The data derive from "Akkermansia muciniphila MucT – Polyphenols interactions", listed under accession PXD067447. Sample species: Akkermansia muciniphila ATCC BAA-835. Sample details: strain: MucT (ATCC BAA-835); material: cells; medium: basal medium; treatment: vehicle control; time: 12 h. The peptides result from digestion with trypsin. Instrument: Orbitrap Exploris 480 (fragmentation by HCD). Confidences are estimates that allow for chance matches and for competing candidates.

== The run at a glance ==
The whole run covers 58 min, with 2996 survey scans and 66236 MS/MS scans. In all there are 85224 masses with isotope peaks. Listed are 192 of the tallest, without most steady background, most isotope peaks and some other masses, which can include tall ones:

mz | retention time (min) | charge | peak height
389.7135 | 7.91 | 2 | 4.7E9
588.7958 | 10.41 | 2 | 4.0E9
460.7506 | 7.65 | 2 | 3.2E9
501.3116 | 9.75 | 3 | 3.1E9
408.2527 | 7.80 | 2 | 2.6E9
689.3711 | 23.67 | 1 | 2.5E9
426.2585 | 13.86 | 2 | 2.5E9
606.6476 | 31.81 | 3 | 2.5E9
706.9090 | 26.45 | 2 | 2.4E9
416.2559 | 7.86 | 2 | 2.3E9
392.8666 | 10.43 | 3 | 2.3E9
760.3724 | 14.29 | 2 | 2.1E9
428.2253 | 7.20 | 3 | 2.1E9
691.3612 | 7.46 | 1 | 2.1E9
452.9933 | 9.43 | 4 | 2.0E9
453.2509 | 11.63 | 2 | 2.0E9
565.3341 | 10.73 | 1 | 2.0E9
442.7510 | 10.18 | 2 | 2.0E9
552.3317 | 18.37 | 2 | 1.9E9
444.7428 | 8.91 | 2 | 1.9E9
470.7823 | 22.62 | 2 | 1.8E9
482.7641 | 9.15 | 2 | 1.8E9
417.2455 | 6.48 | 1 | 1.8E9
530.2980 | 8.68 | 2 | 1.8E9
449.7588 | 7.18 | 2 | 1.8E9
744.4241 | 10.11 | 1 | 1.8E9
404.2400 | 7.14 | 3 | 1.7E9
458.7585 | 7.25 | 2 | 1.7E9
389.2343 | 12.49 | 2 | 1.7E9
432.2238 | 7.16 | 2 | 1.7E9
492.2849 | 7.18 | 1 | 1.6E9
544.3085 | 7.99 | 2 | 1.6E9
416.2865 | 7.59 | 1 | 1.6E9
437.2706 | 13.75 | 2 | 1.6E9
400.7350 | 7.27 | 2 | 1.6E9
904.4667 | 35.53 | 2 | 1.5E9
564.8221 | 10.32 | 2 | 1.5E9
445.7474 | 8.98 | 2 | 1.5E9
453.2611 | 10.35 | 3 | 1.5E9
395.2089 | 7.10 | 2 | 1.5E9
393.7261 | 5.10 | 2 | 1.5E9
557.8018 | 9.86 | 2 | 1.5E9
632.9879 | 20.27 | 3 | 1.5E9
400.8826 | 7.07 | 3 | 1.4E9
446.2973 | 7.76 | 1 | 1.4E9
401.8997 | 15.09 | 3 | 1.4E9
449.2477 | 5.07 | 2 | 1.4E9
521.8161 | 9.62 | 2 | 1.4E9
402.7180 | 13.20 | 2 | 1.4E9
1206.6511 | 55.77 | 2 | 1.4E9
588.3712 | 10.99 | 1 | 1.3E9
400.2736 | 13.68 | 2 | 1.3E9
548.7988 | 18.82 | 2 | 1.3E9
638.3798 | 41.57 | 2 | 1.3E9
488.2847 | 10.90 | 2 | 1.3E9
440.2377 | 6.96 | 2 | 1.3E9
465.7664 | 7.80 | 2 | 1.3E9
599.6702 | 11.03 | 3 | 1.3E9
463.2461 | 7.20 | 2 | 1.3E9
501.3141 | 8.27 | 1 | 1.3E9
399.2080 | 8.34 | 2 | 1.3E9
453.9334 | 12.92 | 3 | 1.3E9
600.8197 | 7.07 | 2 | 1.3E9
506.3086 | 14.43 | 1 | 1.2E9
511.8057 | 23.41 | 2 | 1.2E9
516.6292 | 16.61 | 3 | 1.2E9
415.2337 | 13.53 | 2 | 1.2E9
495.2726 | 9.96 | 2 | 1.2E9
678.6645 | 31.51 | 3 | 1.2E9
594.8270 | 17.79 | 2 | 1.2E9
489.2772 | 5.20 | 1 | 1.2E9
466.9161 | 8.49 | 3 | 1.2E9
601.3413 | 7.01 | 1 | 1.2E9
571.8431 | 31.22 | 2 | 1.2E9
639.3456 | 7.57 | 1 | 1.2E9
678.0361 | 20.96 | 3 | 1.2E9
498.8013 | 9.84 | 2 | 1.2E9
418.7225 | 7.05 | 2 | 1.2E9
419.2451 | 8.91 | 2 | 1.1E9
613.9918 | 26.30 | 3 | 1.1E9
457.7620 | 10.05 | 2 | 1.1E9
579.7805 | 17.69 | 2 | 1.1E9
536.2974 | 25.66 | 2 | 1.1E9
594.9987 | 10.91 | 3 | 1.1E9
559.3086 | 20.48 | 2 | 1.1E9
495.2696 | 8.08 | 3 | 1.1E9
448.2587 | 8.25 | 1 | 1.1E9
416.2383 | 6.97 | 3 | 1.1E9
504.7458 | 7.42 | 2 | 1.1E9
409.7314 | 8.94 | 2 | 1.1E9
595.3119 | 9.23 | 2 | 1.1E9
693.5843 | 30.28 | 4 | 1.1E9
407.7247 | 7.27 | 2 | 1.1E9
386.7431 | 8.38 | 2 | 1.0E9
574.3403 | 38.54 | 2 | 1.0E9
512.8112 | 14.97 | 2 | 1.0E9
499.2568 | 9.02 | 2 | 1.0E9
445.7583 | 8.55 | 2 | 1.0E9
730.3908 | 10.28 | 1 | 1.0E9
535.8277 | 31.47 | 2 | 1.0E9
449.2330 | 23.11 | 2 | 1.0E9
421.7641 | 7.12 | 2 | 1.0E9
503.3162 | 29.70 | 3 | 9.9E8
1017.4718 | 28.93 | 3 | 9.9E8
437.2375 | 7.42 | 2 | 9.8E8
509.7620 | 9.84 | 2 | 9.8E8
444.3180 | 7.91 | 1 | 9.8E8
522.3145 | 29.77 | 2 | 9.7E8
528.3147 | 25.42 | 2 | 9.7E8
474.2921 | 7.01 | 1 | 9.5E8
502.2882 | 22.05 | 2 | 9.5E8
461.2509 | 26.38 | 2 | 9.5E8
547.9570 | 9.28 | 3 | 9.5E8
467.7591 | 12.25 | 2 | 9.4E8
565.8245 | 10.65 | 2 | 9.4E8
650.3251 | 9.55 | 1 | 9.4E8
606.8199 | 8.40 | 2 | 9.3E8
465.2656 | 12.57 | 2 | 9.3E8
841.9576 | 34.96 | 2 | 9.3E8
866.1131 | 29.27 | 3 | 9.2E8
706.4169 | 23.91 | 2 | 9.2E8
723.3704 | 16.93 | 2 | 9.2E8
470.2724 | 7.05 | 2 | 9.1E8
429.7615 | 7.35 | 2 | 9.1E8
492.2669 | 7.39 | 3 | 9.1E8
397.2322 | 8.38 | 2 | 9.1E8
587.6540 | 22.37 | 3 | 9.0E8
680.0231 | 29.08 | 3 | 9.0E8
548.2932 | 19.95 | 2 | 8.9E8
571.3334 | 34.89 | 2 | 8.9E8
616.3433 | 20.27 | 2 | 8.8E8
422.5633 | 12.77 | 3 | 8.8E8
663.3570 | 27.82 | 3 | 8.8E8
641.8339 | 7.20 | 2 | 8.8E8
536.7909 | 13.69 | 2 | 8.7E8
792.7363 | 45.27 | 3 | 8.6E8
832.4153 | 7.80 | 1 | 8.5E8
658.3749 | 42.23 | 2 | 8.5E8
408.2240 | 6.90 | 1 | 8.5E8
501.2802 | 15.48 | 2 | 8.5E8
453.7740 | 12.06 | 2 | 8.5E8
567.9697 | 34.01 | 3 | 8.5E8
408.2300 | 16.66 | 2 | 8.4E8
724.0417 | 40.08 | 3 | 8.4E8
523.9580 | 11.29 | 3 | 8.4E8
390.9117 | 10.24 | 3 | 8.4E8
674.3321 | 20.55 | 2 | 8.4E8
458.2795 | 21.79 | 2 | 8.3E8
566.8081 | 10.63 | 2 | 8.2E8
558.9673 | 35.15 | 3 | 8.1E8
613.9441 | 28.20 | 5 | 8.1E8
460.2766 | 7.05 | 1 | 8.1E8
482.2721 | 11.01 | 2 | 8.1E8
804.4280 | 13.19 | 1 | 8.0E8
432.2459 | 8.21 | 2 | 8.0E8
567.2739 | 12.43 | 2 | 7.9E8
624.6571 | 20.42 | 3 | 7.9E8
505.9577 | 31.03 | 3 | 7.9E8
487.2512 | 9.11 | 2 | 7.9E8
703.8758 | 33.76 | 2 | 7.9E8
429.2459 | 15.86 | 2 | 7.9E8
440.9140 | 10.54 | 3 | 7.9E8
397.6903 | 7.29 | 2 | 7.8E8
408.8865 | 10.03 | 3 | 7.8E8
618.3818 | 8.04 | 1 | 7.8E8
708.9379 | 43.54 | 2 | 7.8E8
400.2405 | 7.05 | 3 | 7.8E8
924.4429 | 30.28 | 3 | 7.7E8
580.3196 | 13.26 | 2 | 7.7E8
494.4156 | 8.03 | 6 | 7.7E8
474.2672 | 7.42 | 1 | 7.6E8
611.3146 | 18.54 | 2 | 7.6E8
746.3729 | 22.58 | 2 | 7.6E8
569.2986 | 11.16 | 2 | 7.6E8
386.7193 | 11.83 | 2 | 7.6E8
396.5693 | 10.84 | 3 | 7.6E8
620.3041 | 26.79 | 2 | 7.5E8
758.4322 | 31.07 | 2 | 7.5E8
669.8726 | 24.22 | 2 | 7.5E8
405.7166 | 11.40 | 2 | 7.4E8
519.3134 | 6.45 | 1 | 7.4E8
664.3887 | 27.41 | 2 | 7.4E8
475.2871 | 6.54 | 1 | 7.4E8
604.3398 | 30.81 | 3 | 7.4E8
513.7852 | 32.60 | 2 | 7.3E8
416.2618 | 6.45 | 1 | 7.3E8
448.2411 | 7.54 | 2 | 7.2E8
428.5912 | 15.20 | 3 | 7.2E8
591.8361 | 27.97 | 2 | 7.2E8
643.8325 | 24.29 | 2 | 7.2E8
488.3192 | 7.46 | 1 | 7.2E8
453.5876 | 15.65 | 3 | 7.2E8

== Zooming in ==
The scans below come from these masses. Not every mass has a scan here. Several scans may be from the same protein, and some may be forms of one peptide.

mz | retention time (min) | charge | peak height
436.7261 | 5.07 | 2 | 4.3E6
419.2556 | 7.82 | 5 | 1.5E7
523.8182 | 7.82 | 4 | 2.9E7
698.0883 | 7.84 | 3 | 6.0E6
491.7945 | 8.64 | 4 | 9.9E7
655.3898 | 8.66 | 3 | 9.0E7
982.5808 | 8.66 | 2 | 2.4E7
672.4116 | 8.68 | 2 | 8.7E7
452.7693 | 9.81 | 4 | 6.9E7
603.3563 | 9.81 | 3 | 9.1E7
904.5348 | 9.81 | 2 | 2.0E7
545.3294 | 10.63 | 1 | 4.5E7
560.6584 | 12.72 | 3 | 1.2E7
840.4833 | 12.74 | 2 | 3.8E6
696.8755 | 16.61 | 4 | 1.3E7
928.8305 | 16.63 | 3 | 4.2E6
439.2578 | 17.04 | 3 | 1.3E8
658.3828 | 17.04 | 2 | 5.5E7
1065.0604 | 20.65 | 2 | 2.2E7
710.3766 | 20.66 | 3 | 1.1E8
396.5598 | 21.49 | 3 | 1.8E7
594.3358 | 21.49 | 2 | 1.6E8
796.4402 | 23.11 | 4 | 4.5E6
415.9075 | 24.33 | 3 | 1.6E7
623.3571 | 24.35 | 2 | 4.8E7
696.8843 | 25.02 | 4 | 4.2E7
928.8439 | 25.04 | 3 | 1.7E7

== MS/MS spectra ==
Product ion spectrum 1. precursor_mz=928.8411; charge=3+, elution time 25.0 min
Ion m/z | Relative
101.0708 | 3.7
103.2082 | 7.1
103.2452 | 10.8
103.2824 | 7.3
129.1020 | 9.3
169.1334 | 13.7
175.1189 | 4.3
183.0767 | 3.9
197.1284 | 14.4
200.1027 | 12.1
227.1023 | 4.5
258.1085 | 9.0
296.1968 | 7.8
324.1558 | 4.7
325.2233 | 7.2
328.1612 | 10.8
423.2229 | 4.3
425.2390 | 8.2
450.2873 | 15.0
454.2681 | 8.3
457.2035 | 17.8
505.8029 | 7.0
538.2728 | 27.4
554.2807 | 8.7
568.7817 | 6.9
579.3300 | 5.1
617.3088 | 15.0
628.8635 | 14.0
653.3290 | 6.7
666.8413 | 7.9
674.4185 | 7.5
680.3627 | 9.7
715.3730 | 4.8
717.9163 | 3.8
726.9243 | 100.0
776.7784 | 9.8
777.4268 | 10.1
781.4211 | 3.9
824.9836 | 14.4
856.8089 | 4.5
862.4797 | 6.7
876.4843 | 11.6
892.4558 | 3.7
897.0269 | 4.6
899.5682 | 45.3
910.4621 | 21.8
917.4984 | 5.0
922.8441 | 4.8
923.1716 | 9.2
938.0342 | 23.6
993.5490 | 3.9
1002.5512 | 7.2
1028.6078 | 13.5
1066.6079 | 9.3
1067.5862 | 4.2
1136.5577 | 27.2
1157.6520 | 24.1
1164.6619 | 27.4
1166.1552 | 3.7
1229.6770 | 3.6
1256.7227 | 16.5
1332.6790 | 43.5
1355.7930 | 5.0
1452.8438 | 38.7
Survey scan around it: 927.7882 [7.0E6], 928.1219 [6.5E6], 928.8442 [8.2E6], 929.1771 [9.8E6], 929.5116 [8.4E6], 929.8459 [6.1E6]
Peaks accounted for: 175.1189 -> y1 | 674.4185 -> y6 | 899.5682 -> y8 | 450.2873 -> y8++ | 1028.6078 -> y9 | 1157.6520 -> y10 | 579.3300 -> y10++ | 1256.7227 -> y11 | 628.8635 -> y11++ | 1355.7930 -> y12 | 1452.8438 -> y13 | 726.9243 -> y13++ | 824.9836 -> y15++ | 938.0342 -> y17++ | 1002.5512 -> y18++ | 1066.6079 -> y19++ | 1164.6619 -> y21++ | 862.4797 -> y23+++ | 200.1027 -> b2 | 328.1612 -> b3 | 457.2035 -> b4 | 653.3290 -> b6 | 781.4211 -> b7 | 910.4621 -> b8 | 1136.5577 -> b10 | 568.7817 -> b10++ | 617.3088 -> b11++ | 1332.6790 -> b12 | 666.8413 -> b12++ | 715.3730 -> b13++ | 505.8029 -> y9-H2O++ | 717.9163 -> y13-H2O++ | 993.5490 -> y18-H2O++ | 183.0767 -> b2-NH3 | 892.4558 -> b8-H2O | 922.8441 -> parent-H2O+++ | 923.1716 -> parent-NH3+++ | 169.1334 -> PV-CO internal | 197.1284 -> PV internal | 227.1023 -> EP internal | 258.1085 -> QE internal | 296.1968 -> VPV internal | 324.1558 -> PEP internal | 325.2233 -> PVK internal | 423.2229 -> PEPV internal | 425.2390 -> PVVE internal | 454.2681 -> EPVK internal | 554.2807 -> PVVEE internal | 680.3627 -> PVKEPE internal | 101.0708 -> Q immonium
Ranked matches:
- AQQEPVKEPEPVPVVEEPKATLITR (confidence 0.99)
From: Translation initiation factor IF-2 (infB, B2UQQ3)

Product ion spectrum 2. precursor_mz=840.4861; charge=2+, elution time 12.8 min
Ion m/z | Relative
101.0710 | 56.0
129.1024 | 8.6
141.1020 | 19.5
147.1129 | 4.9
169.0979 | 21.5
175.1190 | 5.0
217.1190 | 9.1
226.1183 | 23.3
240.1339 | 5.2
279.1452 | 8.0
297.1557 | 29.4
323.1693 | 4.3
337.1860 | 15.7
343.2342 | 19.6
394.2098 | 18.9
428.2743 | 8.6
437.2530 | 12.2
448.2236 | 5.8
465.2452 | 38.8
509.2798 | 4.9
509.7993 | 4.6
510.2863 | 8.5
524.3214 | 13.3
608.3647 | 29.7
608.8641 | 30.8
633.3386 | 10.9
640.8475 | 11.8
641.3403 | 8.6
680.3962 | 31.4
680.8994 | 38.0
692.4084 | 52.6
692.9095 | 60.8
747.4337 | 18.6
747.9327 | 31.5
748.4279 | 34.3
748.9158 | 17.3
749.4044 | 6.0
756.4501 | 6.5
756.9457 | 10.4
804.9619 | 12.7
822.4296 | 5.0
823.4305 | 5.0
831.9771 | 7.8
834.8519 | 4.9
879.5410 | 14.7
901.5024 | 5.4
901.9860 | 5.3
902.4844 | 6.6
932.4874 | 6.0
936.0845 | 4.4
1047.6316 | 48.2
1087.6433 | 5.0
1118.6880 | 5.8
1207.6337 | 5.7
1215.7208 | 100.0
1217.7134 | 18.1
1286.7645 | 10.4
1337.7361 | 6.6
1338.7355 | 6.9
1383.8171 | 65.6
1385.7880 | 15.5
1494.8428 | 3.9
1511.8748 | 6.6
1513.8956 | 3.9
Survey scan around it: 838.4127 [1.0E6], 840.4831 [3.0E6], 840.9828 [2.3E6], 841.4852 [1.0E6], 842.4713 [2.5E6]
Peaks accounted for: 147.1129 -> y1 | 343.2342 -> y3 | 879.5410 -> y8 | 1047.6316 -> y10 | 524.3214 -> y10++ | 1215.7208 -> y12 | 608.3647 -> y12++ | 1286.7645 -> y13 | 1383.8171 -> y14 | 692.4084 -> y14++ | 1511.8748 -> y15 | 756.4501 -> y15++ | 804.9619 -> y16++ | 169.0979 -> b2 | 297.1557 -> b3 | 394.2098 -> b4 | 465.2452 -> b5 | 633.3386 -> b7 | 1337.7361 -> b14 | 129.1024 -> y1-H2O | 1494.8428 -> y15-NH3 | 747.4337 -> y15-H2O++ | 747.9327 -> y15-NH3++ | 279.1452 -> b3-H2O | 448.2236 -> b5-NH3 | 141.1020 -> a2 | 437.2530 -> a5 | 831.9771 -> parent-NH3++ | 226.1183 -> PQ internal | 240.1339 -> APA internal | 323.1693 -> PQP internal | 337.1860 -> PAPA internal | 101.0710 -> Q immonium | 608.8641 -> y12++ isotope | 692.9095 -> y14++ isotope | 748.4279 -> y15-NH3++ isotope | 756.9457 -> y15++ isotope | 1338.7355 -> b14 isotope
Ranked matches:
- APQPAPAPAPSRPVPVK (confidence 0.99)
From: Translation initiation factor IF-2 (infB, B2UQQ3)

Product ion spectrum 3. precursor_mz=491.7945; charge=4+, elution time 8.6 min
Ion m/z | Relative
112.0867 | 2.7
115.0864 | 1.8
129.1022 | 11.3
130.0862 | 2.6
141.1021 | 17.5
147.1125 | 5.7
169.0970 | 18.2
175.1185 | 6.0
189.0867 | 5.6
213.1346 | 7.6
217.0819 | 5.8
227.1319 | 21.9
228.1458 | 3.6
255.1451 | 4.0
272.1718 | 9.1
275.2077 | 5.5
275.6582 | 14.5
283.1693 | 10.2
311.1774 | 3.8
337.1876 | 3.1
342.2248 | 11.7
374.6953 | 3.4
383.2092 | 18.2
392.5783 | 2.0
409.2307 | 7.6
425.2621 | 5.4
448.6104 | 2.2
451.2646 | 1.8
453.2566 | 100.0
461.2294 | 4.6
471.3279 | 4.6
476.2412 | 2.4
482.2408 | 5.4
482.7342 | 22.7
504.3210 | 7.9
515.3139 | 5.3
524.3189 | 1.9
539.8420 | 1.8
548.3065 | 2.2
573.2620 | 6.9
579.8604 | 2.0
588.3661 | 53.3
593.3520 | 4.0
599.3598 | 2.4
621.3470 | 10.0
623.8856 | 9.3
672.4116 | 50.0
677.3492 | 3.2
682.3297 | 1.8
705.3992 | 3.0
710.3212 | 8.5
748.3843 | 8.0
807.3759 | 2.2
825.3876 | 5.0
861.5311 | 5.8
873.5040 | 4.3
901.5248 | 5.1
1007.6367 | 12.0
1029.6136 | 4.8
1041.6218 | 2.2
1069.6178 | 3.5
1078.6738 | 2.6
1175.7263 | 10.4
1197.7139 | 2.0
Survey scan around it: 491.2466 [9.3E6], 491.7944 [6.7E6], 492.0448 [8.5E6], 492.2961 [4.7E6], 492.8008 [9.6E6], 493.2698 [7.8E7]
Peaks accounted for: 147.1125 -> y1 | 275.2077 -> y2 | 471.3279 -> y4 | 1007.6367 -> y9 | 504.3210 -> y9++ | 1078.6738 -> y10 | 539.8420 -> y10++ | 1175.7263 -> y11 | 588.3661 -> y11++ | 392.5783 -> y11+++ | 623.8856 -> y12++ | 672.4116 -> y13++ | 448.6104 -> y13+++ | 228.1458 -> b2 | 453.2566 -> b4 | 227.1319 -> b4++ | 275.6582 -> b5++ | 621.3470 -> b6 | 311.1774 -> b6++ | 129.1022 -> y1-H2O | 130.0862 -> y1-NH3 | 425.2621 -> a4 | 593.3520 -> a6 | 141.1021 -> AP-CO internal | 169.0970 -> AP internal | 337.1876 -> PAPA internal | 112.0867 -> R-NH3 immonium
Ranked matches:
- RAPQPAPAPAPSRPVPVKK (confidence 0.99)
From: Translation initiation factor IF-2 (infB, B2UQQ3)

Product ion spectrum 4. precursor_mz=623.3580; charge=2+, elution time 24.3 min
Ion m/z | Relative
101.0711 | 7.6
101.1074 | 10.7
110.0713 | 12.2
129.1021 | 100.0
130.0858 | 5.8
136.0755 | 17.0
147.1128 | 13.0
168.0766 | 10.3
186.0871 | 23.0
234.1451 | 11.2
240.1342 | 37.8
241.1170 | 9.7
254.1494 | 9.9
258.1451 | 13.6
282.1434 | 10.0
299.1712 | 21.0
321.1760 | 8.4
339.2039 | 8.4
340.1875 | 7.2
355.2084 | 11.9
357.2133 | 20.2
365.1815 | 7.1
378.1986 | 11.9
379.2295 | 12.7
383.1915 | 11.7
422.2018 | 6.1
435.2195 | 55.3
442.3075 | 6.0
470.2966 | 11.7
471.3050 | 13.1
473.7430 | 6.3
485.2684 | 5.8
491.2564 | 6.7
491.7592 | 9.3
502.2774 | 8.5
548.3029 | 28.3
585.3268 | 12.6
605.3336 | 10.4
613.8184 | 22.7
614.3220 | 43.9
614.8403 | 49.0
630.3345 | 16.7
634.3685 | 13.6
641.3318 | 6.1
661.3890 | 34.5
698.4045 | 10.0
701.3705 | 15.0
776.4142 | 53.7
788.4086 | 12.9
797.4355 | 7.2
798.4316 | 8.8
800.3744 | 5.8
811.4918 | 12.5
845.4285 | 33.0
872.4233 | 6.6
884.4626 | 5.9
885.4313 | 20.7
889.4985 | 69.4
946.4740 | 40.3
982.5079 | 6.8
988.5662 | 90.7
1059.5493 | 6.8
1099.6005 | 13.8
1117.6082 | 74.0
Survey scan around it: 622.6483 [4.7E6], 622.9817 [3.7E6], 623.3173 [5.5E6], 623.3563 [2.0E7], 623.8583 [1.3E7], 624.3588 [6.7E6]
Peaks accounted for: 147.1128 -> y1 | 234.1451 -> y2 | 321.1760 -> y3 | 378.1986 -> y4 | 435.2195 -> y5 | 548.3029 -> y6 | 661.3890 -> y7 | 776.4142 -> y8 | 889.4985 -> y9 | 988.5662 -> y10 | 1117.6082 -> y11 | 258.1451 -> b2 | 357.2133 -> b3 | 470.2966 -> b4 | 585.3268 -> b5 | 698.4045 -> b6 | 811.4918 -> b7 | 1099.6005 -> b11 | 129.1021 -> y1-H2O | 130.0858 -> y1-NH3 | 240.1342 -> b2-H2O | 241.1170 -> b2-NH3 | 339.2039 -> b3-H2O | 340.1875 -> b3-NH3 | 101.1074 -> a1 | 614.8403 -> parent-NH3++
Ranked matches:
- KEVLDLIGGSSK (confidence 0.99)
From: Translation initiation factor IF-2 (infB, B2UQQ3)
Probable co-eluting peptide: AGDRWIADPSYYAKPR (3+, m/z 622.65): 471.3050 -> y4 | 634.3685 -> y5 | 797.4355 -> y6 | 884.4626 -> y7

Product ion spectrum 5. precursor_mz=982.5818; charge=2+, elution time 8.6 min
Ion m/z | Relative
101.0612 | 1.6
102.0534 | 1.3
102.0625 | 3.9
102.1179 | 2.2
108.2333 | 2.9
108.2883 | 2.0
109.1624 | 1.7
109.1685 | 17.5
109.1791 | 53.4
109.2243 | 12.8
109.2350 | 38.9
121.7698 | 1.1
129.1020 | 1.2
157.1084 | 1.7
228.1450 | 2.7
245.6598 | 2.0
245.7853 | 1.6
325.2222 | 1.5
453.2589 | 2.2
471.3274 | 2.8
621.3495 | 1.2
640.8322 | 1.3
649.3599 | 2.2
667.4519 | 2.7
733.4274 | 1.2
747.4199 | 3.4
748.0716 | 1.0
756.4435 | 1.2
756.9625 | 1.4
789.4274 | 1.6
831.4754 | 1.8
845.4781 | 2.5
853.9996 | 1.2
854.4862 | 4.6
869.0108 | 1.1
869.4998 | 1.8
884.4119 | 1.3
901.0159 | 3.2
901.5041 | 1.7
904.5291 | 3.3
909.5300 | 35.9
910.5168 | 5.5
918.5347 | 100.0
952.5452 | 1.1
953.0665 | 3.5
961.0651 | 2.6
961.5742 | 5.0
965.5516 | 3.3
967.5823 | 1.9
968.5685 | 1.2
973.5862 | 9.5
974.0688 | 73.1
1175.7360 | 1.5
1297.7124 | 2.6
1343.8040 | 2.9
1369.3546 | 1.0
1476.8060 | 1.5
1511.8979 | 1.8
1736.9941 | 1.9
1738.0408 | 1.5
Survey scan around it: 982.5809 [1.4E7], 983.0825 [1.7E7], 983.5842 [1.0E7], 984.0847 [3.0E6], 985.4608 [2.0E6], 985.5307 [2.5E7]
Same neutral mass as scan 3, in a different charge state and at about the same time. The peaks in common include scan 3's b2, b4, b6, y4 and y11.
Peaks accounted for: 471.3274 -> y4 | 667.4519 -> y6 | 1175.7360 -> y11 | 1343.8040 -> y13 | 1511.8979 -> y15 | 756.4435 -> y15++ | 1736.9941 -> y17 | 869.0108 -> y17++ | 904.5291 -> y18++ | 228.1450 -> b2 | 453.2589 -> b4 | 621.3495 -> b6 | 789.4274 -> b8 | 1297.7124 -> b13 | 649.3599 -> b13++ | 747.4199 -> b15++ | 845.4781 -> b17++ | 909.5300 -> b18++ | 129.1020 -> y1-H2O | 1476.8060 -> b15-NH3 | 901.0159 -> b18-NH3++ | 973.5862 -> parent-H2O++ | 974.0688 -> parent-NH3++ | 325.2222 -> PVK internal
Ranked matches:
- RAPQPAPAPAPSRPVPVKK (confidence 0.99)
From: Translation initiation factor IF-2 (infB, B2UQQ3)

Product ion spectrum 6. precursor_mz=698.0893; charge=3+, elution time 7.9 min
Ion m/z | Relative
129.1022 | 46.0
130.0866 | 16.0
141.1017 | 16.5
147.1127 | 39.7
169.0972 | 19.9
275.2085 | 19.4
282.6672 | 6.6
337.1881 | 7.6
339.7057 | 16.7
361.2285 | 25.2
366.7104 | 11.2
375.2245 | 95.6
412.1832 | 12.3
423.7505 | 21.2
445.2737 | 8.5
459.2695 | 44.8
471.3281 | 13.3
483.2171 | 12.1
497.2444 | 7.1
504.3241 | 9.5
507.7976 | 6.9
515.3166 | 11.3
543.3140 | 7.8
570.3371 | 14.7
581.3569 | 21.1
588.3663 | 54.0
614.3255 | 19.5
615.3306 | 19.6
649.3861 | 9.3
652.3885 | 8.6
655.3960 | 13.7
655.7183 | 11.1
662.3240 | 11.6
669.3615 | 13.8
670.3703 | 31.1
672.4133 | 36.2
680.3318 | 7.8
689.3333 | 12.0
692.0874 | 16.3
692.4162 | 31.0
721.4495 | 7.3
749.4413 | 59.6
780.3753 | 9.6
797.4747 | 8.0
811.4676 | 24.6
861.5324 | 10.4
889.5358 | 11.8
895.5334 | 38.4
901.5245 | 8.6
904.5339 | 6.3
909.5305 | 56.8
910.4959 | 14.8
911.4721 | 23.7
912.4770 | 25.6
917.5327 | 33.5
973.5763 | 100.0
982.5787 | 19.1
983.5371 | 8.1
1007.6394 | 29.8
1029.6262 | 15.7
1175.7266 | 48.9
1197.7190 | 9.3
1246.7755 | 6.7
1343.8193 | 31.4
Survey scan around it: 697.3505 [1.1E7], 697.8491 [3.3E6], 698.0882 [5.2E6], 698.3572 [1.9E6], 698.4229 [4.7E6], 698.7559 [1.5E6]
Relative to scan 5, this peptide measures about 128.10 Da heavier. The peaks in common include scan 5's y4, y11, y13 and y18++. Shifted by that mass, divided by the ion's charge: scan 5's b4 to 581.3569 (b5 here), b6 to 749.4413 (b7 here), b8 to 917.5327 (b9 here), b15++ to 811.4676 (b16++ here), b17++ to 909.5305 (b18++ here).
Peaks accounted for: 147.1127 -> y1 | 275.2085 -> y2 | 471.3281 -> y4 | 1007.6394 -> y9 | 504.3241 -> y9++ | 1175.7266 -> y11 | 588.3663 -> y11++ | 1246.7755 -> y12 | 1343.8193 -> y13 | 672.4133 -> y13++ | 904.5339 -> y18++ | 982.5787 -> y19++ | 581.3569 -> b5 | 339.7057 -> b6++ | 749.4413 -> b7 | 375.2245 -> b7++ | 423.7505 -> b8++ | 917.5327 -> b9 | 459.2695 -> b9++ | 507.7976 -> b10++ | 543.3140 -> b11++ | 811.4676 -> b16++ | 909.5305 -> b18++ | 973.5763 -> b19++ | 129.1022 -> y1-H2O | 130.0866 -> y1-NH3 | 895.5334 -> y18-H2O++ | 282.6672 -> b5-NH3++ | 366.7104 -> b7-NH3++ | 721.4495 -> a7 | 889.5358 -> a9 | 692.0874 -> parent-H2O+++ | 692.4162 -> parent-NH3+++ | 141.1017 -> AP-CO internal | 169.0972 -> AP internal | 337.1881 -> PAPA internal
Ranked matches:
- KRAPQPAPAPAPSRPVPVKK (confidence 0.99)
From: Translation initiation factor IF-2 (infB, B2UQQ3)

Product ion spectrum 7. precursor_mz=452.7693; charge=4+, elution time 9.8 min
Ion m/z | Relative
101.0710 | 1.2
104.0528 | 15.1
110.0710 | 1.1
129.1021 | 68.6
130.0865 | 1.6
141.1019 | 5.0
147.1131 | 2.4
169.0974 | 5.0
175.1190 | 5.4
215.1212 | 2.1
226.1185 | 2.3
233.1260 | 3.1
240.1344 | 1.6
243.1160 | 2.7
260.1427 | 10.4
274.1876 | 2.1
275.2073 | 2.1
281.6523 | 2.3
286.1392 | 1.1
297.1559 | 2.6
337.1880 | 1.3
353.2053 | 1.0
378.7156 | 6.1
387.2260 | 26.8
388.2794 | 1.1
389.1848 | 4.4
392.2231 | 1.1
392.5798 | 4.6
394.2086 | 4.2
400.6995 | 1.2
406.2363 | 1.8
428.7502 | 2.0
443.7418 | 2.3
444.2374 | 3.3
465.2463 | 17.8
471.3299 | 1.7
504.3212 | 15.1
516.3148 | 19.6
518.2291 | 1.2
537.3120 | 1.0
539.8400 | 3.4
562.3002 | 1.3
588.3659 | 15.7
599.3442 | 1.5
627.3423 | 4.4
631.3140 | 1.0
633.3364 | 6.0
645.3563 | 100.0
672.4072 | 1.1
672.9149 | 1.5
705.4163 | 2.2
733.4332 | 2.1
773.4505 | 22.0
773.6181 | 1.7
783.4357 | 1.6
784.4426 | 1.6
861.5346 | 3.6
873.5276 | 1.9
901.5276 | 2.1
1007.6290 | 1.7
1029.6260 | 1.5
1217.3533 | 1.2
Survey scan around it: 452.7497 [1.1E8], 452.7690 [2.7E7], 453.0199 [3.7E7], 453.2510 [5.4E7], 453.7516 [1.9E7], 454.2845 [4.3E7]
Compared with scan 2, the neutral mass is about 128.09 Da heavier. The peaks in common include that scan's b2, b3, b4, b5, b7 and y1. Moved by the same mass, divided by the ion's charge: scan 2's y3 to 471.3299 (y4 here), y8 to 1007.6290 (y9 here), y10++ to 588.3659 (y11++ here), y12++ to 672.4072 (y13++ here).
Peaks accounted for: 147.1131 -> y1 | 275.2073 -> y2 | 471.3299 -> y4 | 1007.6290 -> y9 | 504.3212 -> y9++ | 539.8400 -> y10++ | 588.3659 -> y11++ | 392.5798 -> y11+++ | 672.4072 -> y13++ | 169.0974 -> b2 | 297.1559 -> b3 | 394.2086 -> b4 | 465.2463 -> b5 | 562.3002 -> b6 | 633.3364 -> b7 | 129.1021 -> y1-H2O | 130.0865 -> y1-NH3 | 141.1019 -> a2 | 240.1344 -> APA internal | 337.1880 -> PAPA internal | 537.3120 -> PSRPV internal | 101.0710 -> Q immonium | 672.9149 -> y13++ isotope
Ranked matches:
- APQPAPAPAPSRPVPVKK (confidence 0.99)
From: Translation initiation factor IF-2 (infB, B2UQQ3)
Probable co-eluting peptide: MKEEIVR (2+, m/z 452.75): 175.1190 -> y1 | 260.1427 -> b2 | 274.1876 -> y2 | 389.1848 -> b3 | 516.3148 -> y4 | 518.2291 -> b4 | 631.3140 -> b5 | 645.3563 -> y5 | 773.4505 -> y6

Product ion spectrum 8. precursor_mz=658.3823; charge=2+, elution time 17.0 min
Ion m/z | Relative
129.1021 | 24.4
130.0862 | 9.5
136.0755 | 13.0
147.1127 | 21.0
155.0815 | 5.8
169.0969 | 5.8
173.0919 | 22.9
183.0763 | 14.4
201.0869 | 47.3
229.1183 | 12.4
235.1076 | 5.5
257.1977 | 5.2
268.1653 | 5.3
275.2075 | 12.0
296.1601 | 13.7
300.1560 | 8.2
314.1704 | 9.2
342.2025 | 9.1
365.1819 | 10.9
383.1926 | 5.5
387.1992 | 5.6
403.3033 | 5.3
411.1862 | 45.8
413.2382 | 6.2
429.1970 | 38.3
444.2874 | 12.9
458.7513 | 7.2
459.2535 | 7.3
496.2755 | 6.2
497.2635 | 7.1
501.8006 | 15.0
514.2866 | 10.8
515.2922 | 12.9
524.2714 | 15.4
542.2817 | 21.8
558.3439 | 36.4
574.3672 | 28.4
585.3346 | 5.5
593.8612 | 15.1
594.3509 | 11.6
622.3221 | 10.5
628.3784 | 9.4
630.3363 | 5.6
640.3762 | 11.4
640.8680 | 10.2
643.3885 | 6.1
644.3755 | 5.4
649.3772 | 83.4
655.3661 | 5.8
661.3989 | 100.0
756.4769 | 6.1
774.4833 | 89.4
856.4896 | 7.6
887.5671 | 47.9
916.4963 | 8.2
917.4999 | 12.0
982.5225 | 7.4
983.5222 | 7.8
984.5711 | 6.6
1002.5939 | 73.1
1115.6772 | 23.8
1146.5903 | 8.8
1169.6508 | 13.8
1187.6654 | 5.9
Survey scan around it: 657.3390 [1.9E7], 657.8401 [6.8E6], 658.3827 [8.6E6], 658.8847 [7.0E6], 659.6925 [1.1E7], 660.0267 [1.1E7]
Peaks accounted for: 147.1127 -> y1 | 275.2075 -> y2 | 403.3033 -> y3 | 574.3672 -> y5 | 661.3989 -> y6 | 774.4833 -> y7 | 887.5671 -> y8 | 444.2874 -> y8++ | 1002.5939 -> y9 | 501.8006 -> y9++ | 1115.6772 -> y10 | 558.3439 -> y10++ | 593.8612 -> y11++ | 201.0869 -> b2 | 314.1704 -> b3 | 429.1970 -> b4 | 542.2817 -> b5 | 655.3661 -> b6 | 1169.6508 -> b11 | 585.3346 -> b11++ | 129.1021 -> y1-H2O | 130.0862 -> y1-NH3 | 257.1977 -> y2-H2O | 643.3885 -> y6-H2O | 644.3755 -> y6-NH3 | 756.4769 -> y7-H2O | 183.0763 -> b2-H2O | 296.1601 -> b3-H2O | 411.1862 -> b4-H2O | 524.2714 -> b5-H2O | 173.0919 -> a2 | 514.2866 -> a5 | 649.3772 -> parent-H2O++ | 229.1183 -> LD internal | 300.1560 -> ALD internal | 342.2025 -> LDL internal | 387.1992 -> SGNK internal | 413.2382 -> ALDL internal
Ranked matches:
- EALDLLSGNKKK (confidence 0.99)
From: Translation initiation factor IF-2 (infB, B2UQQ3)

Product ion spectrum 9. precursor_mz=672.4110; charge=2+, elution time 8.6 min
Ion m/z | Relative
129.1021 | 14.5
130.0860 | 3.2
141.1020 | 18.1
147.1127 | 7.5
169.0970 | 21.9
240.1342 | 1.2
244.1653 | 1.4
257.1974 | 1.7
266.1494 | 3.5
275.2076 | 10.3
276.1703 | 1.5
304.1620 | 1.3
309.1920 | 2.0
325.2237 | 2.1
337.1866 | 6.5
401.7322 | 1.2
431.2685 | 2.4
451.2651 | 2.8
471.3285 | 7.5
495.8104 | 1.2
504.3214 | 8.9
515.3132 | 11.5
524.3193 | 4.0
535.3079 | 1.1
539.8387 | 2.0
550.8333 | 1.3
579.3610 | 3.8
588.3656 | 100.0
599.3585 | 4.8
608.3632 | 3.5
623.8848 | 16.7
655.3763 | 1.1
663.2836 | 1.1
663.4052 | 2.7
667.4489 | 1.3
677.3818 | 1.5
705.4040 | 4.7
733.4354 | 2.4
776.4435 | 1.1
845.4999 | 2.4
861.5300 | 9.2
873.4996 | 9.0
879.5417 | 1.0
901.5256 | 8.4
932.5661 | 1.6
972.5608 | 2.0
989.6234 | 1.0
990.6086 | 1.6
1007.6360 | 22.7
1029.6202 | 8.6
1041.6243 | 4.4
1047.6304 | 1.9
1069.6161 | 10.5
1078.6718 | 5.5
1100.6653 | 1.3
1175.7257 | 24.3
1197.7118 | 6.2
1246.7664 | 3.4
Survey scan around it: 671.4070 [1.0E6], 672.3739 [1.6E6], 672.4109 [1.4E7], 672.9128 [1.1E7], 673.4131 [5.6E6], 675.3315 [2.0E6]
Against scan 7, this peptide measures about 464.24 Da lighter. Shared peaks include scan 7's y1, y2, y4, y9, y9++, y10++ and y11++. Shifted by that mass: scan 7's b7 to 169.0970 (b2 here).
Peaks accounted for: 147.1127 -> y1 | 275.2076 -> y2 | 471.3285 -> y4 | 667.4489 -> y6 | 1007.6360 -> y9 | 504.3214 -> y9++ | 1078.6718 -> y10 | 539.8387 -> y10++ | 1175.7257 -> y11 | 588.3656 -> y11++ | 1246.7664 -> y12 | 623.8848 -> y12++ | 169.0970 -> b2 | 266.1494 -> b3 | 337.1866 -> b4 | 873.4996 -> b9 | 1069.6161 -> b11 | 535.3079 -> b11++ | 1197.7118 -> b12 | 599.3585 -> b12++ | 129.1021 -> y1-H2O | 130.0860 -> y1-NH3 | 257.1974 -> y2-H2O | 989.6234 -> y9-H2O | 990.6086 -> y9-NH3 | 495.8104 -> y9-NH3++ | 579.3610 -> y11-H2O++ | 141.1020 -> a2 | 309.1920 -> a4 | 845.4999 -> a9 | 1041.6243 -> a11 | 663.4052 -> parent-H2O++ | 240.1342 -> APA internal | 325.2237 -> PVK internal
Ranked matches:
- PAPAPSRPVPVKK (confidence 0.99)
From: Translation initiation factor IF-2 (infB, B2UQQ3)

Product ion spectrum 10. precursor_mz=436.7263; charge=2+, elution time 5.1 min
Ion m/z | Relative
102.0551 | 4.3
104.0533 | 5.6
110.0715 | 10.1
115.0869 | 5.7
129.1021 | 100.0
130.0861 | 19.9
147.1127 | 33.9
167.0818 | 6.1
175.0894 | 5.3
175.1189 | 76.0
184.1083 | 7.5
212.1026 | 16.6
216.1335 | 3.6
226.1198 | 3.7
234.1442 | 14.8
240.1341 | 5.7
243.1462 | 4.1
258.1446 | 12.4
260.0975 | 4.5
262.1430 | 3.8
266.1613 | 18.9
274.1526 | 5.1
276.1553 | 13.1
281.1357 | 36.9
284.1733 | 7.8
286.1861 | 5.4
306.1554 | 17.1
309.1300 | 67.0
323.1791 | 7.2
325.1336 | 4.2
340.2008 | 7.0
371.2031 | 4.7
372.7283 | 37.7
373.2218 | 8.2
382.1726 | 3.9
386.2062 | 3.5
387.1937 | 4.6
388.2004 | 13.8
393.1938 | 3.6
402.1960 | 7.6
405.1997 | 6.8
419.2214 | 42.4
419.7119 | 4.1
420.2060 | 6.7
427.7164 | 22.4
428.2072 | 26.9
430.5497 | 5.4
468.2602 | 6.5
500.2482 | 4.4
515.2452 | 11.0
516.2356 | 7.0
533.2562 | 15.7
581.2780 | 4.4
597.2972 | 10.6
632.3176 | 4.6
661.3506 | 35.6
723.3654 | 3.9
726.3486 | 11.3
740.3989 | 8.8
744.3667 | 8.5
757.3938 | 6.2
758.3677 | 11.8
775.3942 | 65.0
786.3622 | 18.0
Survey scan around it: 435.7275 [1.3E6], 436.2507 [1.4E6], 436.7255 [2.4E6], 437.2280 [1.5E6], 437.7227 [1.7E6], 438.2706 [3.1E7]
Peaks accounted for: 147.1127 -> y1 | 276.1553 -> y2 | 405.1997 -> y3 | 533.2562 -> y4 | 661.3506 -> y5 | 775.3942 -> y6 | 388.2004 -> y6++ | 212.1026 -> b2 | 340.2008 -> b3 | 468.2602 -> b4 | 597.2972 -> b5 | 129.1021 -> y1-H2O | 130.0861 -> y1-NH3 | 258.1446 -> y2-H2O | 515.2452 -> y4-H2O | 758.3677 -> y6-NH3 | 226.1198 -> b4-NH3++ | 184.1083 -> a2 | 371.2031 -> NKQ internal | 386.2062 -> KQE internal | 500.2482 -> NKQE internal | 102.0551 -> E immonium
Ranked matches:
- PNKQEEK (confidence 0.99)
From: Translation initiation factor IF-2 (infB, B2UQQ3)

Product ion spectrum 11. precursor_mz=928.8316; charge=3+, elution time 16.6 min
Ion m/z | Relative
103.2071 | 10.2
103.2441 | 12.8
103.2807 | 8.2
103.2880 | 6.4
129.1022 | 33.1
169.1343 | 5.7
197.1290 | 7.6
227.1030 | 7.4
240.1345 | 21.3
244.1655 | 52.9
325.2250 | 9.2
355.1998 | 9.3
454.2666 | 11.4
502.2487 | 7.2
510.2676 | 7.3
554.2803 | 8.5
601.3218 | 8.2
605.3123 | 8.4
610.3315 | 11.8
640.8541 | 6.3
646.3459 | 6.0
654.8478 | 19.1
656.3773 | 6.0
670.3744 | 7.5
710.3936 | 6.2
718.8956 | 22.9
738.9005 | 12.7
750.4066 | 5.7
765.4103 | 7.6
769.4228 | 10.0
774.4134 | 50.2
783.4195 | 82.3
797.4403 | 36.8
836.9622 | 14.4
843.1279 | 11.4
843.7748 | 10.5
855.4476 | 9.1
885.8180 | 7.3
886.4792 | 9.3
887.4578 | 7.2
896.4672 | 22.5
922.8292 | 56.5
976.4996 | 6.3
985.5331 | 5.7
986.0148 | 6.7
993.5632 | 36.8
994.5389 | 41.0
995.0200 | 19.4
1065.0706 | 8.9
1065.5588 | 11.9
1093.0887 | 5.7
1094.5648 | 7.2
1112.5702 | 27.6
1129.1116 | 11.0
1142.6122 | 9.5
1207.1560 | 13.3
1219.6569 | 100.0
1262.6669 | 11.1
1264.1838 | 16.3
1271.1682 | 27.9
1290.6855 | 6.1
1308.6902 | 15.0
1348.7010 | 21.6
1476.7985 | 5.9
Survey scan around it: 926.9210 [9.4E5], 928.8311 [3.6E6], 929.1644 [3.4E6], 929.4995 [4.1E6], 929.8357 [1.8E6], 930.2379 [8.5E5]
Peaks accounted for: 244.1655 -> y2 | 502.2487 -> y4 | 601.3218 -> y5 | 797.4403 -> y7 | 993.5632 -> y9 | 1219.6569 -> y11 | 610.3315 -> y11++ | 1348.7010 -> y12 | 1476.7985 -> y13 | 738.9005 -> y13++ | 836.9622 -> y15++ | 1065.0706 -> y19++ | 1129.1116 -> y20++ | 1207.1560 -> y22++ | 1264.1838 -> y24++ | 885.8180 -> y25+++ | 656.3773 -> b7 | 1112.5702 -> b11 | 605.3123 -> b12++ | 1308.6902 -> b13 | 654.8478 -> b13++ | 718.8956 -> b14++ | 783.4195 -> b15++ | 896.4672 -> b17++ | 994.5389 -> b19++ | 1271.1682 -> b24++ | 129.1022 -> y1-H2O | 355.1998 -> y3-H2O | 240.1345 -> b2-H2O | 510.2676 -> b6-H2O | 1094.5648 -> b11-H2O | 1290.6855 -> b13-H2O | 774.4134 -> b15-H2O++ | 887.4578 -> b17-H2O++ | 985.5331 -> b19-H2O++ | 986.0148 -> b19-NH3++ | 1262.6669 -> b24-NH3++ | 922.8292 -> parent-H2O+++ | 169.1343 -> PV-CO internal | 197.1290 -> PV internal | 227.1030 -> EP internal | 325.2250 -> PVK internal | 454.2666 -> EPVK internal | 554.2803 -> PVVEE internal
Ranked matches:
- EKGGGVKAQQEPVKEPEPVPVVEEPK (confidence 0.99)
From: Translation initiation factor IF-2 (infB, B2UQQ3)

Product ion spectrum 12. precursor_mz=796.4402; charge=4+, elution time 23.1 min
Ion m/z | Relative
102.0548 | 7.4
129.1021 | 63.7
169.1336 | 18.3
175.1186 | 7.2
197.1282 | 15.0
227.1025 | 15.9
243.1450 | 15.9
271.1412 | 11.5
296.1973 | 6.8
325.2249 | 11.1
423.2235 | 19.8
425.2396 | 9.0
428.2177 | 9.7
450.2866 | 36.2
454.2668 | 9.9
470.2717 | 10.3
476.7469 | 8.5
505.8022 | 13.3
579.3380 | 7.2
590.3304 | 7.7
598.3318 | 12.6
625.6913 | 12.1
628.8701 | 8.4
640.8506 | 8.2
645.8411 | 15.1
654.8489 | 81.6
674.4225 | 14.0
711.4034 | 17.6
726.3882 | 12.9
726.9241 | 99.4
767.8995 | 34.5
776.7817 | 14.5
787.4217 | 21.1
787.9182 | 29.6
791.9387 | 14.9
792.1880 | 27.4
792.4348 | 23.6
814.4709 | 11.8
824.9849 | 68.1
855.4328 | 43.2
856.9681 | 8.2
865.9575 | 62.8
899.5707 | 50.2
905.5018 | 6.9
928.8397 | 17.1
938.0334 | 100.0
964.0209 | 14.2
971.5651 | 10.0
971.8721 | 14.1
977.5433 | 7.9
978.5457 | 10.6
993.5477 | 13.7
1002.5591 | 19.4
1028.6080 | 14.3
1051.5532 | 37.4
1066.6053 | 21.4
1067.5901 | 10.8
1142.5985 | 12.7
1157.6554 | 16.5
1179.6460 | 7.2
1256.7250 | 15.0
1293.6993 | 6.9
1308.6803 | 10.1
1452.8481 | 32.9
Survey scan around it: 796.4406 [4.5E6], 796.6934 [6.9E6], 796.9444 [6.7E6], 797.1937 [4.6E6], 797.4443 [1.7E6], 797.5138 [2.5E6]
Against scan 1, this peptide measures about 398.23 Da heavier. Shared peaks include that scan's y11, y11++, y13, y13++, y15++, y17++, y18++ and y19++. Moved by the same mass: scan 1's b2 to 598.3318 (b7 here), b3 to 726.3882 (b8 here), b4 to 855.4328 (b9 here), b6 to 1051.5532 (b11 here), b7 to 1179.6460 (b12 here).
Peaks accounted for: 175.1186 -> y1 | 674.4225 -> y6 | 899.5707 -> y8 | 450.2866 -> y8++ | 1028.6080 -> y9 | 1157.6554 -> y10 | 579.3380 -> y10++ | 1256.7250 -> y11 | 628.8701 -> y11++ | 1452.8481 -> y13 | 726.9241 -> y13++ | 824.9849 -> y15++ | 938.0334 -> y17++ | 625.6913 -> y17+++ | 1002.5591 -> y18++ | 1066.6053 -> y19++ | 711.4034 -> y19+++ | 776.7817 -> y21+++ | 928.8397 -> y25+++ | 271.1412 -> b4 | 470.2717 -> b6 | 598.3318 -> b7 | 726.3882 -> b8 | 855.4328 -> b9 | 428.2177 -> b9++ | 476.7469 -> b10++ | 1051.5532 -> b11 | 1179.6460 -> b12 | 590.3304 -> b12++ | 1308.6803 -> b13 | 654.8489 -> b13++ | 767.8995 -> b15++ | 865.9575 -> b17++ | 964.0209 -> b19++ | 1142.5985 -> b22++ | 505.8022 -> y9-H2O++ | 993.5477 -> y18-H2O++ | 645.8411 -> b13-H2O++ | 243.1450 -> a4 | 791.9387 -> parent-H2O++++ | 792.1880 -> parent-NH3++++ | 169.1336 -> PV-CO internal | 197.1282 -> PV internal | 227.1025 -> EP internal | 296.1973 -> VPV internal | 325.2249 -> PVK internal | 423.2235 -> PEPV internal | 425.2396 -> PVVE internal | 454.2668 -> EPVK internal | 102.0548 -> E immonium | 792.4348 -> parent-NH3++++ isotope
Ranked matches:
- GGGVKAQQEPVKEPEPVPVVEEPKATLITR (confidence 0.99)
From: Translation initiation factor IF-2 (infB, B2UQQ3)

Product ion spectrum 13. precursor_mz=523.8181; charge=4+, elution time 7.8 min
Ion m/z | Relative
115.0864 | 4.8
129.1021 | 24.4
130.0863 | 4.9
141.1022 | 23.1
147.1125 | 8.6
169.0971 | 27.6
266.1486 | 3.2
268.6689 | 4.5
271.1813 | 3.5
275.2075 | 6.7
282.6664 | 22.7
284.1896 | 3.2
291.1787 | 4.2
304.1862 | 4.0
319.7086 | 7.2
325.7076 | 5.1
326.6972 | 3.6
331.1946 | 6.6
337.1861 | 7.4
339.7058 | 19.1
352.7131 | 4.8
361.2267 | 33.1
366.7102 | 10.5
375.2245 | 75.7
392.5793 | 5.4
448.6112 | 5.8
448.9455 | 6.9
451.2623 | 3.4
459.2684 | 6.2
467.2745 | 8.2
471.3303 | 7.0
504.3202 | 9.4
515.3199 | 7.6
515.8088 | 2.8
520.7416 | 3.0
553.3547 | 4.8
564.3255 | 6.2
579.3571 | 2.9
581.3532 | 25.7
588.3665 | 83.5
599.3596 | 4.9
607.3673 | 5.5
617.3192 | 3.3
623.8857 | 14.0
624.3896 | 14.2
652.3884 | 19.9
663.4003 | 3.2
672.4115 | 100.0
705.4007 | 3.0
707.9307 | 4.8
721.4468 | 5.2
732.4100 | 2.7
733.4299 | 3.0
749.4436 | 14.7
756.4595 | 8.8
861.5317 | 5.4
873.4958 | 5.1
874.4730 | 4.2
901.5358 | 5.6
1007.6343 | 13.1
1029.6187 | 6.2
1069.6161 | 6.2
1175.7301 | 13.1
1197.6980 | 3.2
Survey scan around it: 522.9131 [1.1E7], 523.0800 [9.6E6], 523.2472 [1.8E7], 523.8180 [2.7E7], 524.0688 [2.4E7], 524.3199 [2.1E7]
The same neutral mass as scan 6, at another charge and at about the same time. Shared peaks include scan 6's y1, y2, y4, y9, y9++, y11, y11++ and y13++.
Peaks accounted for: 147.1125 -> y1 | 275.2075 -> y2 | 471.3303 -> y4 | 1007.6343 -> y9 | 504.3202 -> y9++ | 1175.7301 -> y11 | 588.3665 -> y11++ | 392.5793 -> y11+++ | 623.8857 -> y12++ | 672.4115 -> y13++ | 448.6112 -> y13+++ | 707.9307 -> y14++ | 756.4595 -> y15++ | 581.3532 -> b5 | 291.1787 -> b5++ | 339.7058 -> b6++ | 749.4436 -> b7 | 375.2245 -> b7++ | 459.2684 -> b9++ | 129.1021 -> y1-H2O | 130.0863 -> y1-NH3 | 579.3571 -> y11-H2O++ | 663.4003 -> y13-H2O++ | 564.3255 -> b5-NH3 | 282.6664 -> b5-NH3++ | 331.1946 -> b6-NH3++ | 732.4100 -> b7-NH3 | 366.7102 -> b7-NH3++ | 553.3547 -> a5 | 721.4468 -> a7 | 141.1022 -> AP-CO internal | 169.0971 -> AP internal | 266.1486 -> PAP internal | 337.1861 -> PAPA internal | 448.9455 -> y13+++ isotope | 624.3896 -> y12++ isotope
Ranked matches:
- KRAPQPAPAPAPSRPVPVKK (confidence 0.90)
From: Translation initiation factor IF-2 (infB, B2UQQ3)

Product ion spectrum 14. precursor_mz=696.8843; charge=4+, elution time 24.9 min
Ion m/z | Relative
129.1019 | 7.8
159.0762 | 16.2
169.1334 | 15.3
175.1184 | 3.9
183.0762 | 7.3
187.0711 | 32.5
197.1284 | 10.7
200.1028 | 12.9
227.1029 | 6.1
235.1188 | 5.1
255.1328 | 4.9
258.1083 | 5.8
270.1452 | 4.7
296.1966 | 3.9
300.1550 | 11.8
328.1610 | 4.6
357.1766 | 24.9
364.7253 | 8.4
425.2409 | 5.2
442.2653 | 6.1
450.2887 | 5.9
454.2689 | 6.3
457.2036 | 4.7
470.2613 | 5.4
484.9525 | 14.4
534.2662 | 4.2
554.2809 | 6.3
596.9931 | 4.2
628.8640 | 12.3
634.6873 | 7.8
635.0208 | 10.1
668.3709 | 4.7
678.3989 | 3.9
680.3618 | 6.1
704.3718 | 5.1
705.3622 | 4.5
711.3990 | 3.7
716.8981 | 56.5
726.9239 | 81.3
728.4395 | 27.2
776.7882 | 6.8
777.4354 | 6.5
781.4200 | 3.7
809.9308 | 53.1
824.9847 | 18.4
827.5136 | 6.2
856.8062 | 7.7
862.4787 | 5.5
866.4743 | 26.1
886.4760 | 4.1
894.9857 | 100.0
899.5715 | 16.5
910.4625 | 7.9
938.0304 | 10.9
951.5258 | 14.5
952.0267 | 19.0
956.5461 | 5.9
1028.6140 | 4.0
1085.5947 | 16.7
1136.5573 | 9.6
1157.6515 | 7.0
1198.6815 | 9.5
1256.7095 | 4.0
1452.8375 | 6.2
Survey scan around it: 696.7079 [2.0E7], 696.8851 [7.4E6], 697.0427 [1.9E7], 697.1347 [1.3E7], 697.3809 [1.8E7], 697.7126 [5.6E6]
The same neutral mass as scan 1, in a different charge state and at about the same time. The peaks in common include scan 1's y10, y11, y11++, y13, y13++, y15++, y17++ and y23+++.
Peaks accounted for: 175.1184 -> y1 | 899.5715 -> y8 | 450.2887 -> y8++ | 1028.6140 -> y9 | 1157.6515 -> y10 | 1256.7095 -> y11 | 628.8640 -> y11++ | 678.3989 -> y12++ | 1452.8375 -> y13 | 726.9239 -> y13++ | 484.9525 -> y13+++ | 824.9847 -> y15++ | 938.0304 -> y17++ | 711.3990 -> y19+++ | 862.4787 -> y23+++ | 200.1028 -> b2 | 328.1610 -> b3 | 457.2036 -> b4 | 781.4200 -> b7 | 910.4625 -> b8 | 1136.5573 -> b10 | 704.3718 -> b19+++ | 183.0762 -> b2-NH3 | 296.1966 -> VPV internal | 425.2409 -> PVVE internal | 454.2689 -> EPVK internal | 554.2809 -> PVVEE internal | 680.3618 -> PVKEPE internal
Ranked matches:
- AQQEPVKEPEPVPVVEEPKATLITR (confidence 0.99)
From: Translation initiation factor IF-2 (infB, B2UQQ3)
Probable co-eluting peptide: DALGLGEPHIEEVPTQKVR (3+, m/z 696.71): 187.0711 -> b2 | 300.1550 -> b3 | 357.1766 -> b4 | 470.2613 -> b5 | 728.4395 -> y6 | 827.5136 -> y7 | 956.5461 -> y8 | 1085.5947 -> y9 | 1198.6815 -> y10

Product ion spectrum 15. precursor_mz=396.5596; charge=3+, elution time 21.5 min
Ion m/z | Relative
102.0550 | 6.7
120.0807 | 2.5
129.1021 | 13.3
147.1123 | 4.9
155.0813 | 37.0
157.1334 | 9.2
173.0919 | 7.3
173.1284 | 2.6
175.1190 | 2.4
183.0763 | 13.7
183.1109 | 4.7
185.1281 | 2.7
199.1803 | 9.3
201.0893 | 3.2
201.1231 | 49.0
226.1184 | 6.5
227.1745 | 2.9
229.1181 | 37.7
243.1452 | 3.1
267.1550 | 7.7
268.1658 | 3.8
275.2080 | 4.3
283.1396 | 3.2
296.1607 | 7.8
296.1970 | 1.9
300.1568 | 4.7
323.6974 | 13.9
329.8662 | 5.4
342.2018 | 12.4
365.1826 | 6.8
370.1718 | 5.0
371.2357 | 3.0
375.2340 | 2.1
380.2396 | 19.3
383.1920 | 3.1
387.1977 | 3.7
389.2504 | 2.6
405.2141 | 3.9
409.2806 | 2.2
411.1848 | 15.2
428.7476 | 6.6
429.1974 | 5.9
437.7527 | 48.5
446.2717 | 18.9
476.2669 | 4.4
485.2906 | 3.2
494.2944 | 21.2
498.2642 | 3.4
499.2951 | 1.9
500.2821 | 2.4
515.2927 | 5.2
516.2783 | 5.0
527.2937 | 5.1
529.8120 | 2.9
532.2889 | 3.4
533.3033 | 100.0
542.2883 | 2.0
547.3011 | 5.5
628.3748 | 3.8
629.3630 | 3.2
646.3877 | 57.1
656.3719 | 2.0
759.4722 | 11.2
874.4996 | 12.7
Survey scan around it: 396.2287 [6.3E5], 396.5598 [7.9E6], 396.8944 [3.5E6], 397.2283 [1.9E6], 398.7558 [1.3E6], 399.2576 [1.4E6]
Compared with scan 8, the neutral mass is about 128.09 Da lighter. Recurring here: that scan's b2, b4, y1 and y2. Shifted by that mass, divided by the ion's charge: that scan's y5 to 446.2717 (y4 here), y6 to 533.3033 (y5 here), y7 to 646.3877 (y6 here), y8 to 759.4722 (y7 here), y8++ to 380.2396 (y7++ here).
Peaks accounted for: 147.1123 -> y1 | 275.2080 -> y2 | 389.2504 -> y3 | 446.2717 -> y4 | 533.3033 -> y5 | 267.1550 -> y5++ | 646.3877 -> y6 | 323.6974 -> y6++ | 759.4722 -> y7 | 380.2396 -> y7++ | 874.4996 -> y8 | 437.7527 -> y8++ | 494.2944 -> y9++ | 329.8662 -> y9+++ | 529.8120 -> y10++ | 201.0893 -> b2 | 429.1974 -> b4 | 129.1021 -> y1-H2O | 515.2927 -> y5-H2O | 516.2783 -> y5-NH3 | 628.3748 -> y6-H2O | 629.3630 -> y6-NH3 | 371.2357 -> y7-H2O++ | 428.7476 -> y8-H2O++ | 485.2906 -> y9-H2O++ | 183.0763 -> b2-H2O | 296.1607 -> b3-H2O | 411.1848 -> b4-H2O | 102.0550 -> a1 | 173.0919 -> a2 | 157.1334 -> AL-CO internal | 173.1284 -> LS-CO internal | 183.1109 -> LS-H2O internal | 185.1281 -> AL internal | 199.1803 -> LL-CO internal | 201.1231 -> LS internal | 227.1745 -> LL internal | 229.1181 -> LD internal | 243.1452 -> NK internal | 300.1568 -> ALD internal | 342.2018 -> LDL internal | 387.1977 -> SGNK internal
Ranked matches:
- EALDLLSGNKK (confidence 0.99)
From: Translation initiation factor IF-2 (infB, B2UQQ3)

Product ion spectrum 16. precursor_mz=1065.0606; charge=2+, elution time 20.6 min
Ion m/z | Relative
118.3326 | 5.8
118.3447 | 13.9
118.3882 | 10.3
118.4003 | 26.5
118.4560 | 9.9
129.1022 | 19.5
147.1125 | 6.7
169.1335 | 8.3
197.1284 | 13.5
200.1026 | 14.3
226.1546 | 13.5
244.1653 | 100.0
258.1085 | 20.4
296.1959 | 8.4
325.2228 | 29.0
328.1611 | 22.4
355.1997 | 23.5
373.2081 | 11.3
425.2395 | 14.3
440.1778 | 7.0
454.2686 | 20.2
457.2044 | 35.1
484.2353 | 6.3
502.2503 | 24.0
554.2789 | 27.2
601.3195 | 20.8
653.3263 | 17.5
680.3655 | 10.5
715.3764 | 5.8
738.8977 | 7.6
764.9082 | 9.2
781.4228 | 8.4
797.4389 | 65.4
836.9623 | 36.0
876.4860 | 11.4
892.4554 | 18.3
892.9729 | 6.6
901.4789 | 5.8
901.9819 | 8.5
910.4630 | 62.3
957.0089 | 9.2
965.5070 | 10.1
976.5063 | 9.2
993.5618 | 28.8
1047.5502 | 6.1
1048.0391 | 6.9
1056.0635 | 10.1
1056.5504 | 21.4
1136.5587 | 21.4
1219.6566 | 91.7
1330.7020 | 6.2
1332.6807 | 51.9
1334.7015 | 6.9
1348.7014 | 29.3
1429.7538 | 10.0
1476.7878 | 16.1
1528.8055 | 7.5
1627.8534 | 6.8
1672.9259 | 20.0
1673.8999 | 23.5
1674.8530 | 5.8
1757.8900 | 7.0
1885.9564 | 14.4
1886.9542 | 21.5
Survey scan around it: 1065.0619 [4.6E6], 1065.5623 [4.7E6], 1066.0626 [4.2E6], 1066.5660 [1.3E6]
Relative to scan 11, the neutral mass is about 655.37 Da lighter. Recurring here: scan 11's y5, y7, y9, y11, y12, y13, y13++ and y15++. Moved by the same mass: that scan's b11 to 457.2044 (b4 here), b13 to 653.3263 (b6 here).
Peaks accounted for: 147.1125 -> y1 | 244.1653 -> y2 | 373.2081 -> y3 | 502.2503 -> y4 | 601.3195 -> y5 | 797.4389 -> y7 | 993.5618 -> y9 | 1219.6566 -> y11 | 1348.7014 -> y12 | 1476.7878 -> y13 | 738.8977 -> y13++ | 1672.9259 -> y15 | 836.9623 -> y15++ | 901.4789 -> y16++ | 965.5070 -> y17++ | 200.1026 -> b2 | 328.1611 -> b3 | 457.2044 -> b4 | 653.3263 -> b6 | 781.4228 -> b7 | 910.4630 -> b8 | 1136.5587 -> b10 | 1332.6807 -> b12 | 715.3764 -> b13++ | 1528.8055 -> b14 | 764.9082 -> b14++ | 1627.8534 -> b15 | 1885.9564 -> b17 | 129.1022 -> y1-H2O | 226.1546 -> y2-H2O | 355.1997 -> y3-H2O | 484.2353 -> y4-H2O | 1330.7020 -> y12-H2O | 892.9729 -> y16-NH3++ | 957.0089 -> y17-NH3++ | 440.1778 -> b4-NH3 | 892.4554 -> b8-H2O | 1056.0635 -> parent-H2O++ | 1056.5504 -> parent-NH3++ | 169.1335 -> PV-CO internal | 197.1284 -> PV internal | 258.1085 -> QE internal | 296.1959 -> VPV internal | 325.2228 -> PVK internal | 425.2395 -> PVVE internal | 454.2686 -> EPVK internal | 554.2789 -> PVVEE internal | 680.3655 -> PVKEPE internal | 901.9819 -> y16++ isotope | 1886.9542 -> b17 isotope
Ranked matches:
- AQQEPVKEPEPVPVVEEPK (confidence 0.99)
From: Translation initiation factor IF-2 (infB, B2UQQ3)

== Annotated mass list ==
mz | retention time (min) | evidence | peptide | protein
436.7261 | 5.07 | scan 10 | PNKQEEK | infB
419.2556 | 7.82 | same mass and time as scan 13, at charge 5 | KRAPQPAPAPAPSRPVPVKK | infB
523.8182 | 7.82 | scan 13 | KRAPQPAPAPAPSRPVPVKK | infB
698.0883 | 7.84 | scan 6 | KRAPQPAPAPAPSRPVPVKK | infB
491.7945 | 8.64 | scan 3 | RAPQPAPAPAPSRPVPVKK | infB
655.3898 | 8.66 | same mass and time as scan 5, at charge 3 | RAPQPAPAPAPSRPVPVKK | infB
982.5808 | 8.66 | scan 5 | RAPQPAPAPAPSRPVPVKK | infB
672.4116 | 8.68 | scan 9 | PAPAPSRPVPVKK | infB
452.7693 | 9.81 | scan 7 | APQPAPAPAPSRPVPVKK | infB
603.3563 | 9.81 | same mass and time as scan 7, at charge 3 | APQPAPAPAPSRPVPVKK | infB
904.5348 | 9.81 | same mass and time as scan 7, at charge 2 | APQPAPAPAPSRPVPVKK | infB
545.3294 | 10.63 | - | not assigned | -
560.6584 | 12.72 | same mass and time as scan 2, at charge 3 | APQPAPAPAPSRPVPVK | infB
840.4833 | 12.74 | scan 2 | APQPAPAPAPSRPVPVK | infB
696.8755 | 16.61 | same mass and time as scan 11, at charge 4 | EKGGGVKAQQEPVKEPEPVPVVEEPK | infB
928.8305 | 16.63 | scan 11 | EKGGGVKAQQEPVKEPEPVPVVEEPK | infB
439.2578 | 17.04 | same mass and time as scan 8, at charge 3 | EALDLLSGNKKK | infB
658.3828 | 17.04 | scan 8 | EALDLLSGNKKK | infB
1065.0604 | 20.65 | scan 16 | AQQEPVKEPEPVPVVEEPK | infB
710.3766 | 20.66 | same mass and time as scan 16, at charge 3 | AQQEPVKEPEPVPVVEEPK | infB
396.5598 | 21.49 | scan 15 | EALDLLSGNKK | infB
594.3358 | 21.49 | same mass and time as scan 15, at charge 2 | EALDLLSGNKK | infB
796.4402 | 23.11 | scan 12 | GGGVKAQQEPVKEPEPVPVVEEPKATLITR | infB
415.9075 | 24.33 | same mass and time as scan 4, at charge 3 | KEVLDLIGGSSK | infB
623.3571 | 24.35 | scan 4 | KEVLDLIGGSSK | infB
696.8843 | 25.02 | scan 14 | AQQEPVKEPEPVPVVEEPKATLITR | infB
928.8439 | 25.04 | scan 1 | AQQEPVKEPEPVPVVEEPKATLITR | infB

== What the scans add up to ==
- Scans 1, 2, 3, 4, 5, 6, 7, 8, 9, 10, 11, 12, 13, 14, 15 and 16: 13 peptides of Translation initiation factor IF-2 (infB, B2UQQ3). These scans cover residues 2-8, 12-23, 25-56 and 153-184 of its 683 residues.